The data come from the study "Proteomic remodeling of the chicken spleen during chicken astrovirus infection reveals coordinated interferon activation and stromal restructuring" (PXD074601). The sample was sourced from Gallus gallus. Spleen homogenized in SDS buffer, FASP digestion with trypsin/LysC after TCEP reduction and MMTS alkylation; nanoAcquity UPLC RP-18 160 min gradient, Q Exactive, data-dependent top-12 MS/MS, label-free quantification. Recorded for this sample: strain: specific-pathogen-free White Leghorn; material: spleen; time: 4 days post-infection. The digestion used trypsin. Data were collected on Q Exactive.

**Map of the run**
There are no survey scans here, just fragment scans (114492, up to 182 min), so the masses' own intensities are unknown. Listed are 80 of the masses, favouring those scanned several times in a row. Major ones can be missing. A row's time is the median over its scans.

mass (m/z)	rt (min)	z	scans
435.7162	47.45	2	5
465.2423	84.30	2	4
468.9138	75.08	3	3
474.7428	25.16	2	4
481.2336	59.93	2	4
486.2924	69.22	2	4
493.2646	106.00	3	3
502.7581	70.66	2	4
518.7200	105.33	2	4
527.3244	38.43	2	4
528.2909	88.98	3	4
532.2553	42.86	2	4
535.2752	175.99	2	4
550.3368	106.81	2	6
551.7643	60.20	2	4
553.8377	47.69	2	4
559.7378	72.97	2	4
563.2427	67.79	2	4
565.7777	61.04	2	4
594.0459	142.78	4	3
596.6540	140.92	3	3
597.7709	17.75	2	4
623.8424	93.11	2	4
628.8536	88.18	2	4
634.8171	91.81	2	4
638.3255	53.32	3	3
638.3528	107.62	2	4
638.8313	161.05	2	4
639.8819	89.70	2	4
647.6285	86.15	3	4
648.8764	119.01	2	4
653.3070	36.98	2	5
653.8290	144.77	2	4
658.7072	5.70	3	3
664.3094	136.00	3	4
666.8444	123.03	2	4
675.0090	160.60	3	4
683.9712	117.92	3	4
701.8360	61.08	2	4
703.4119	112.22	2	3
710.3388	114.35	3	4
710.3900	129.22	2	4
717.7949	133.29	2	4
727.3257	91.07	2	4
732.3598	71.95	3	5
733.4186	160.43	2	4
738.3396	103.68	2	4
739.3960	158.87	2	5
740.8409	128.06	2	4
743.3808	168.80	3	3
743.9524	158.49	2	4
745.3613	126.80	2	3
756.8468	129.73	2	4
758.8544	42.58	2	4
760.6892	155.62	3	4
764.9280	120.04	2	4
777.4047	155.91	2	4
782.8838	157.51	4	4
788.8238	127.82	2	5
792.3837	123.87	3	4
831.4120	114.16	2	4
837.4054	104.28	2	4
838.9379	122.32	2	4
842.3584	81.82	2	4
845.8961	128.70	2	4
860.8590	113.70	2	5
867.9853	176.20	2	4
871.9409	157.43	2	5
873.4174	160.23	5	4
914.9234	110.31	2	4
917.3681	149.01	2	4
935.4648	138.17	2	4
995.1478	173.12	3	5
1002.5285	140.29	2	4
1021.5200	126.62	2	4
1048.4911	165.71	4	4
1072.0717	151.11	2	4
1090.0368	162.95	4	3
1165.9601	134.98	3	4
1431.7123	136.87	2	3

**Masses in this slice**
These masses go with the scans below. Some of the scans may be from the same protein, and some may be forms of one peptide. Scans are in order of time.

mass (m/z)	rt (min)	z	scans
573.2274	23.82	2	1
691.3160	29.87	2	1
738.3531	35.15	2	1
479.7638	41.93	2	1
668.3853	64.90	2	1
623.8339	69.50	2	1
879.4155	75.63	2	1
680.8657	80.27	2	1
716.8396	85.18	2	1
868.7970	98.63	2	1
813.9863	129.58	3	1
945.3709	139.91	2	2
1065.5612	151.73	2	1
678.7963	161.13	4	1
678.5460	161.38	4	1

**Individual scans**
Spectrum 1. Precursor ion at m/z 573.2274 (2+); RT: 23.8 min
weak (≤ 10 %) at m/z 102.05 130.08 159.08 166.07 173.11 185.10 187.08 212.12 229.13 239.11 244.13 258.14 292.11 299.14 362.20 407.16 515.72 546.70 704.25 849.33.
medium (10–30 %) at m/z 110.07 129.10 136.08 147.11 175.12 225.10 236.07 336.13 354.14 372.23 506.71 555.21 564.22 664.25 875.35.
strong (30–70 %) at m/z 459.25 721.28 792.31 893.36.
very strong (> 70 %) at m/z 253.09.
Best hit: DHTAGPNC[Methylthio]ER (confidence 0.99)
Source protein: Laminin subunit beta-1 (LAMB1, A0A8V0Y380)
Peak labels: 102.05: E immonium | 110.07: H immonium | 175.12: y1 | 225.10: a2 | 239.11: int(HT) | 253.09: b2 | 336.13: b3-H2O | 354.14: b3 | 407.16: b4-H2O | 506.71: y9-H2O++ | 515.72: y9++ | 564.22: p-H2O++ | 664.25: y5 | 704.25: y6-NH3 | 721.28: y6 | 792.31: y7 | 875.35: y8-H2O | 893.36: y8

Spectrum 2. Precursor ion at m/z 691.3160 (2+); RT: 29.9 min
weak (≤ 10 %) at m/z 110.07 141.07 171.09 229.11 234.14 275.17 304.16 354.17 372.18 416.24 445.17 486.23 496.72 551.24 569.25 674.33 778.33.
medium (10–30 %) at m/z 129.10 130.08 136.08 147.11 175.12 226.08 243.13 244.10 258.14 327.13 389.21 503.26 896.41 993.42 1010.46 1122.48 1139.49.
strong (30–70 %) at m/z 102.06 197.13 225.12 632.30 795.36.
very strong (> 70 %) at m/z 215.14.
Best hit: ELENTYENNQK (confidence 0.99)
Source protein: Laminin subunit beta-1 (LAMB1, A0A8V0Y380)
Peak labels: 102.06: a1 | 136.08: Y immonium | 147.11: y1 | 215.14: a2 | 225.12: b2-H2O | 258.14: y2-NH3 | 275.17: y2 | 354.17: b3-H2O | 372.18: b3 | 389.21: y3 | 486.23: y4-NH3 | 496.72: y8-H2O++ | 503.26: y4 | 569.25: b5-H2O | 632.30: y5 | 778.33: y6-NH3 | 795.36: y6 | 896.41: y7 | 993.42: b8 | 1010.46: y8 | 1122.48: y9-NH3 | 1139.49: y9

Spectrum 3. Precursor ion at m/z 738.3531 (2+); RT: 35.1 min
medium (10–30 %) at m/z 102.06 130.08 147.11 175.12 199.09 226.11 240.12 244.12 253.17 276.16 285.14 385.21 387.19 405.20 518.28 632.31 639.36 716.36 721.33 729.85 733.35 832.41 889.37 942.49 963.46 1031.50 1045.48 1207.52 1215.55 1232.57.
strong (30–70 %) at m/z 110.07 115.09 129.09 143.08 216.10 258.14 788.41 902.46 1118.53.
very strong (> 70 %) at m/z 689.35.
Best hit: AATNSENVGNIEEK (confidence 0.99)
Source protein: Laminin subunit beta-1 (LAMB1, A0A8V0Y380)
Peak labels: 102.06: E immonium | 115.09: a2 | 143.08: b2 | 147.11: y1 | 276.16: y2 | 387.19: y3-H2O | 405.20: y3 | 518.28: y4 | 689.35: y6 | 788.41: y7 | 902.46: y8 | 1031.50: y9 | 1118.53: y10 | 1215.55: y11-NH3 | 1232.57: y11

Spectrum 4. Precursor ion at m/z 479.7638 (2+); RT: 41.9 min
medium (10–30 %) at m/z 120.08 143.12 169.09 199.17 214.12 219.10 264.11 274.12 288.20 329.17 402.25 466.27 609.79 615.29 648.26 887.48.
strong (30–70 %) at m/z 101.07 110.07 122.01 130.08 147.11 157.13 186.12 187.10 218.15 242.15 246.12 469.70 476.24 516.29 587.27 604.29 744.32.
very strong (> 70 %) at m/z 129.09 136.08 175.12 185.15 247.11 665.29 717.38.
Best hit: AGLLQEEAK (confidence 0.95)
Source protein: Laminin subunit beta-1 (LAMB1, A0A8V0Y380)
Peak labels: 101.07: a2 | 130.08: y1-NH3 | 147.11: y1 | 218.15: y2 | 242.15: b3 | 476.24: y4 | 587.27: y5-NH3 | 604.29: y5 | 717.38: y6 | 887.48: y8

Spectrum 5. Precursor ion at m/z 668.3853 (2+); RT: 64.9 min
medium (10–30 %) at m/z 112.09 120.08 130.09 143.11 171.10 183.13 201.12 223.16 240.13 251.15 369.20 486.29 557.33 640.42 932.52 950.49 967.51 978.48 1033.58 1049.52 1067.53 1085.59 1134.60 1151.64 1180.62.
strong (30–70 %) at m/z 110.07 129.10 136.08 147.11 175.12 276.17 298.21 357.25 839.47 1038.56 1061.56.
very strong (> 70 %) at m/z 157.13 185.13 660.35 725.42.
Best hit: AIIAQNPAAEPLK (confidence 0.99)
Source protein: Laminin subunit beta-1 (LAMB1, A0A8V0Y380)
Peak labels: 130.09: y1-NH3 | 147.11: y1 | 185.13: b2 | 298.21: b3 | 357.25: y3 | 486.29: y4 | 557.33: y5 | 725.42: y7 | 839.47: y8 | 950.49: y9-NH3 | 967.51: y9 | 1038.56: y10 | 1151.64: y11

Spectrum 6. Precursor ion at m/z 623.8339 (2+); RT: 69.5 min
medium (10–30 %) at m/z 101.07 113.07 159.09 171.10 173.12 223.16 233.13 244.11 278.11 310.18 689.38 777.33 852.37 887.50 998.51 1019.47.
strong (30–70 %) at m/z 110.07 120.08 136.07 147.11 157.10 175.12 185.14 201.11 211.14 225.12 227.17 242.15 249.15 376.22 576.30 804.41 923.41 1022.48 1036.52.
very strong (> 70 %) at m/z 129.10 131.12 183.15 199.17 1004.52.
Best hit: LQSLDLAEASAK selected as M+1 (confidence 0.85)
Source protein: Laminin subunit beta-1 (LAMB1, A0A8V0Y380)
Peak labels: 225.12: b2-NH3 | 242.15: b2 | 376.22: y4 | 576.30: y6 | 689.38: y7 | 804.41: y8 | 1004.52: y10

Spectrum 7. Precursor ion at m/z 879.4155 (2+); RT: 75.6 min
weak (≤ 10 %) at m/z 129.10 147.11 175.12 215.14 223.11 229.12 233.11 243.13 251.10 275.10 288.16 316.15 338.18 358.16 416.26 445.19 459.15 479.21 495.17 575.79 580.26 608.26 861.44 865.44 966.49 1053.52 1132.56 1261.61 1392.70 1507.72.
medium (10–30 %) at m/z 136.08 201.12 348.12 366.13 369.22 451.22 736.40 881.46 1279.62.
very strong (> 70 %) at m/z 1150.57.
Best hit: YSDIEPSTEGEVIYR (confidence 0.99)
Source protein: Laminin subunit beta-1 (LAMB1, A0A8V0Y380)
Peak labels: 136.08: Y immonium | 175.12: y1 | 215.14: int(IE-CO) | 223.11: a2 | 229.12: int(DI) | 243.13: int(IE) | 251.10: b2 | 316.15: int(SDI) | 338.18: y2 | 348.12: b3-H2O | 358.16: int(DIE) | 366.13: b3 | 445.19: int(SDIE) | 451.22: a4 | 479.21: b4 | 575.79: y10++ | 580.26: a5 | 608.26: b5 | 736.40: y6 | 865.44: y7 | 966.49: y8 | 1053.52: y9 | 1132.56: y10-H2O | 1150.57: y10 | 1261.61: y11-H2O | 1279.62: y11 | 1392.70: y12 | 1507.72: y13

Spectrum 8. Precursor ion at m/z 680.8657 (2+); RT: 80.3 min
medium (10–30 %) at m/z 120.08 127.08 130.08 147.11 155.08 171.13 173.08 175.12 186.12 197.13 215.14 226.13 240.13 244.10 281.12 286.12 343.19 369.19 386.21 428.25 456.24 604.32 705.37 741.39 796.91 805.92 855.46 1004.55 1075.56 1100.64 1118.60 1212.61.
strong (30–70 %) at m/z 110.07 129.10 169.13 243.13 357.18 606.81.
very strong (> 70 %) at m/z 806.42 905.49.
Best hit: IENVVTTFAPNR (confidence 0.99)
Source protein: Laminin subunit beta-1 (LAMB1, A0A8V0Y380)
Peak labels: 120.08: F immonium | 175.12: y1 | 215.14: a2 | 243.13: b2 | 357.18: b3 | 369.19: y3-NH3 | 386.21: y3 | 604.32: y5 | 705.37: y6 | 806.42: y7 | 905.49: y8 | 1004.55: y9 | 1118.60: y10

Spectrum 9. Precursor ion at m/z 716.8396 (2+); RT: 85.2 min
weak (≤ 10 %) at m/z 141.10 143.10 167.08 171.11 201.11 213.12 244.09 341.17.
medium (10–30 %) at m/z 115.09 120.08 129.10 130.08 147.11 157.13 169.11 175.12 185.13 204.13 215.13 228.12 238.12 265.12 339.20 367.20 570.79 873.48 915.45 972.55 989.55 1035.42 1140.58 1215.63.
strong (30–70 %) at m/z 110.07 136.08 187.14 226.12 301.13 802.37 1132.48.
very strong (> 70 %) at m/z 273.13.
Best hit: YEPQLPDQWEK (confidence 0.80)
Source protein: Laminin subunit beta-1 (LAMB1, A0A8V0Y380), if the peptide is right
Peak labels: 130.08: y1-NH3 | 136.08: Y immonium | 147.11: y1 | 265.12: a2 | 339.20: int(PQL) | 570.79: y9++ | 802.37: y6 | 915.45: y7 | 1140.58: y9

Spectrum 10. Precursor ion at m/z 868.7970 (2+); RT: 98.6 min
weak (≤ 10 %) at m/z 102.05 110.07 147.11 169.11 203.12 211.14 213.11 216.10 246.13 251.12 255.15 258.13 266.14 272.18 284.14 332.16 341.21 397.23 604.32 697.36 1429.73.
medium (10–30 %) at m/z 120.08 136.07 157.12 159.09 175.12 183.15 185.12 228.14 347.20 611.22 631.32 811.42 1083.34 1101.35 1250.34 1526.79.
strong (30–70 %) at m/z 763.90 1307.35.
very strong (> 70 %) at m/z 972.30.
Best hit: LASGTGC[Methylthio]EPC[Methylthio]DC[Methylthio]DTAR (confidence 0.90)
Source protein: Laminin subunit beta-1 (LAMB1, A0A8V0Y380)
Peak labels: 102.05: E immonium | 175.12: y1 | 216.10: int(ASG) | 347.20: y3 | 611.22: y5 | 972.30: y8 | 1083.34: y9-H2O | 1101.35: y9 | 1250.34: y10 | 1307.35: y11

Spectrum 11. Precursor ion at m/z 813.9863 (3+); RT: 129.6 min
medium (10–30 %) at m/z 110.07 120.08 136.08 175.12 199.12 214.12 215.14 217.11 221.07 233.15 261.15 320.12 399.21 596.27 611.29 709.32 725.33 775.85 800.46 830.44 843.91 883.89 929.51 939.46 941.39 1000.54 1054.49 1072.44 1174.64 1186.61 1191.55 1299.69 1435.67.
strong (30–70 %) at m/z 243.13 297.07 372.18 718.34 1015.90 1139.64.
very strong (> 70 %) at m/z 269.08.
Best hit: C[Methylthio]FIC[Methylthio]DSEDPFHDTLNPDSHR (confidence 0.99)
Source protein: Laminin subunit beta-1 (LAMB1, A0A8V0Y380)
Peak labels: 110.07: H immonium | 120.08: F immonium | 175.12: y1 | 215.14: int(TL) | 269.08: a2 | 297.07: b2 | 399.21: y3 | 596.27: y10++ | 611.29: y5 | 709.32: y12-H2O++ | 718.34: y12++ | 725.33: y6 | 775.85: y13++ | 883.89: y15++ | 939.46: y8 | 941.39: y16++ | 1015.90: y17++ | 1054.49: y9 | 1072.44: y18++ | 1191.55: y10 | 1435.67: y12

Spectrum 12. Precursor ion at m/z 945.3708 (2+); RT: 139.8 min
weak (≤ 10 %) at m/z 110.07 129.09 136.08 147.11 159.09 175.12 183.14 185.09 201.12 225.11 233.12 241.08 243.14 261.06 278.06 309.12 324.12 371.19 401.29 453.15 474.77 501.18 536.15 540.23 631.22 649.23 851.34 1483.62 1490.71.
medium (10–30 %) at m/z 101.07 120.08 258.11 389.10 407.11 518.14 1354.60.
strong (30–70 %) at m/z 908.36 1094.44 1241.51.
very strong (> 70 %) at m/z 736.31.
Best hit: EC[Methylthio]QELFWGDPSVEC[Methylthio]R (confidence 0.98)
Source protein: Laminin subunit beta-1 (LAMB1, A0A8V0Y380)
Peak labels: 101.07: Q immonium | 120.08: F immonium | 175.12: y1 | 243.14: int(EL) | 258.11: int(QE) | 278.06: int(C[Methylthio]Q) | 324.12: y2 | 371.19: int(QEL) | 407.11: b3 | 518.14: b4-H2O | 536.15: b4 | 631.22: b5-H2O | 649.23: b5 | 736.31: y6 | 851.34: y7 | 908.36: y8 | 1094.44: y9 | 1241.51: y10 | 1354.60: y11 | 1483.62: y12

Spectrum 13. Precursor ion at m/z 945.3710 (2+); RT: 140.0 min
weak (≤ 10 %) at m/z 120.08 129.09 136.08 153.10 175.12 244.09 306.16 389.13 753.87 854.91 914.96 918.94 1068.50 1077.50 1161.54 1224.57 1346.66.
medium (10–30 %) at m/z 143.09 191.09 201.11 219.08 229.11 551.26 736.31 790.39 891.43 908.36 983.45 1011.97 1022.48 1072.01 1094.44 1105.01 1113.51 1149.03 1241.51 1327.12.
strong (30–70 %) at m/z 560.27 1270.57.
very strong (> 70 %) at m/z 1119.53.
The same precursor as scan 12 and at about the same time. Recurring here: scan 12's y1, y6, y8, y9 and y10.
Best hit: EC[Methylthio]QELFWGDPSVEC[Methylthio]R (confidence 0.90)
Source protein: Laminin subunit beta-1 (LAMB1, A0A8V0Y380)
Peak labels: 120.08: F immonium | 175.12: y1 | 736.31: y6 | 908.36: y8 | 1094.44: y9 | 1241.51: y10

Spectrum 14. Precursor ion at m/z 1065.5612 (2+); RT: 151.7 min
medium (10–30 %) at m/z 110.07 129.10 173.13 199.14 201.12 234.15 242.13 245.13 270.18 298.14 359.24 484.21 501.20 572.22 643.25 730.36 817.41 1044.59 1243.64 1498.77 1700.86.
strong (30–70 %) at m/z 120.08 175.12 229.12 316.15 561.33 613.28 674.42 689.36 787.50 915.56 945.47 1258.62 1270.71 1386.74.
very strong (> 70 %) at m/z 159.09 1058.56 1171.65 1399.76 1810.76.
Best hit: VESLSDVEVILQQSAGDIAR selected as M+1 (confidence 0.99)
Source protein: Laminin subunit beta-1 (LAMB1, A0A8V0Y380)
Peak labels: 175.12: y1 | 201.12: a2 | 229.12: b2 | 298.14: b3-H2O | 316.15: b3 | 359.24: y3 | 613.28: b6-H2O | 689.36: y7 | 730.36: b7 | 817.41: y8 | 945.47: y9 | 1058.56: y10 | 1171.65: y11 | 1270.71: y12 | 1399.76: y13 | 1700.86: y16

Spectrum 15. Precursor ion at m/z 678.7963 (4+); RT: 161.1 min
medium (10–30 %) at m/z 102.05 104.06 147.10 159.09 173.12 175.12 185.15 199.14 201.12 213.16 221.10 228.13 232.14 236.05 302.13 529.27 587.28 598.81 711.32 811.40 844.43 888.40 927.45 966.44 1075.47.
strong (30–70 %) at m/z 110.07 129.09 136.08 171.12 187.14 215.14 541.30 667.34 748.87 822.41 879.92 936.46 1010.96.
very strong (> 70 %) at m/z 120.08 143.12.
Best hit: GLNC[Methylthio]EQC[Methylthio]LDFYHDLPWRPAEGR selected as M+1 (confidence 0.95)
Source protein: Laminin subunit beta-1 (LAMB1, A0A8V0Y380)
Peak labels: 102.05: E immonium | 110.07: H immonium | 120.08: F immonium | 136.08: Y immonium | 143.12: a2 | 159.09: W immonium | 171.12: b2 | 175.12: y1 | 228.13: int(LN) | 232.14: y2 | 529.27: y5 | 541.30: y9++ | 598.81: y10++ | 667.34: y11++ | 748.87: y12++ | 822.41: y13++ | 879.92: y14++ | 927.45: y15-H2O++ | 936.46: y15++ | 1010.96: y16++

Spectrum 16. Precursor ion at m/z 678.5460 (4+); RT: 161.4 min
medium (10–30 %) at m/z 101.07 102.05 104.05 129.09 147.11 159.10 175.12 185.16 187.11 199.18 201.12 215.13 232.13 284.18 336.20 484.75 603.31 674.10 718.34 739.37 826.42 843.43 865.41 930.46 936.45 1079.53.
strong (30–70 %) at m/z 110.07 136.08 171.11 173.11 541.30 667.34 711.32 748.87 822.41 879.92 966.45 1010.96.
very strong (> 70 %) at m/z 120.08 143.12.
Best hit: GLNC[Methylthio]EQC[Methylthio]LDFYHDLPWRPAEGR (confidence 0.90)
Source protein: Laminin subunit beta-1 (LAMB1, A0A8V0Y380)
Peak labels: 101.07: Q immonium | 102.05: E immonium | 110.07: H immonium | 120.08: F immonium | 136.08: Y immonium | 143.12: a2 | 171.11: b2 | 175.12: y1 | 484.75: y8++ | 541.30: y9++ | 667.34: y11++ | 748.87: y12++ | 822.41: y13++ | 879.92: y14++ | 936.45: y15++ | 1010.96: y16++

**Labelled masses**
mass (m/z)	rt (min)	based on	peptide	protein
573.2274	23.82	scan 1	DHTAGPNC[Methylthio]ER	LAMB1
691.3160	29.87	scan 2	ELENTYENNQK	LAMB1
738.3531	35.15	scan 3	AATNSENVGNIEEK	LAMB1
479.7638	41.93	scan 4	AGLLQEEAK	LAMB1
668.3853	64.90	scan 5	AIIAQNPAAEPLK	LAMB1
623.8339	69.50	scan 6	LQSLDLAEASAK selected as M+1	LAMB1
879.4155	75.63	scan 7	YSDIEPSTEGEVIYR	LAMB1
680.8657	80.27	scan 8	IENVVTTFAPNR	LAMB1
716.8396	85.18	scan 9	YEPQLPDQWEK (uncertain)	LAMB1, if the peptide is right
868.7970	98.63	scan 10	LASGTGC[Methylthio]EPC[Methylthio]DC[Methylthio]DTAR	LAMB1
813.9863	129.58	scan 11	C[Methylthio]FIC[Methylthio]DSEDPFHDTLNPDSHR	LAMB1
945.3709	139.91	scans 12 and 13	EC[Methylthio]QELFWGDPSVEC[Methylthio]R	LAMB1
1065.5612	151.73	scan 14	VESLSDVEVILQQSAGDIAR selected as M+1	LAMB1
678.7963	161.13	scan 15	GLNC[Methylthio]EQC[Methylthio]LDFYHDLPWRPAEGR selected as M+1	LAMB1
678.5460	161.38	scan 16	GLNC[Methylthio]EQC[Methylthio]LDFYHDLPWRPAEGR	LAMB1

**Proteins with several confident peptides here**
- Scans 1, 2, 3, 4, 5, 6, 7, 8, 10, 11, 12, 13, 14, 15 and 16: 13 peptides of Laminin subunit beta-1 (LAMB1, A0A8V0Y380). These scans cover residues 74-105, 192-206, 304-325, 886-895, 1074-1089, 1115-1129, 1231-1243, 1384-1395, 1550-1569, 1661-1674, 1718-1726 and 1741-1751 of its 1785 residues. Scan 9 may belong here too.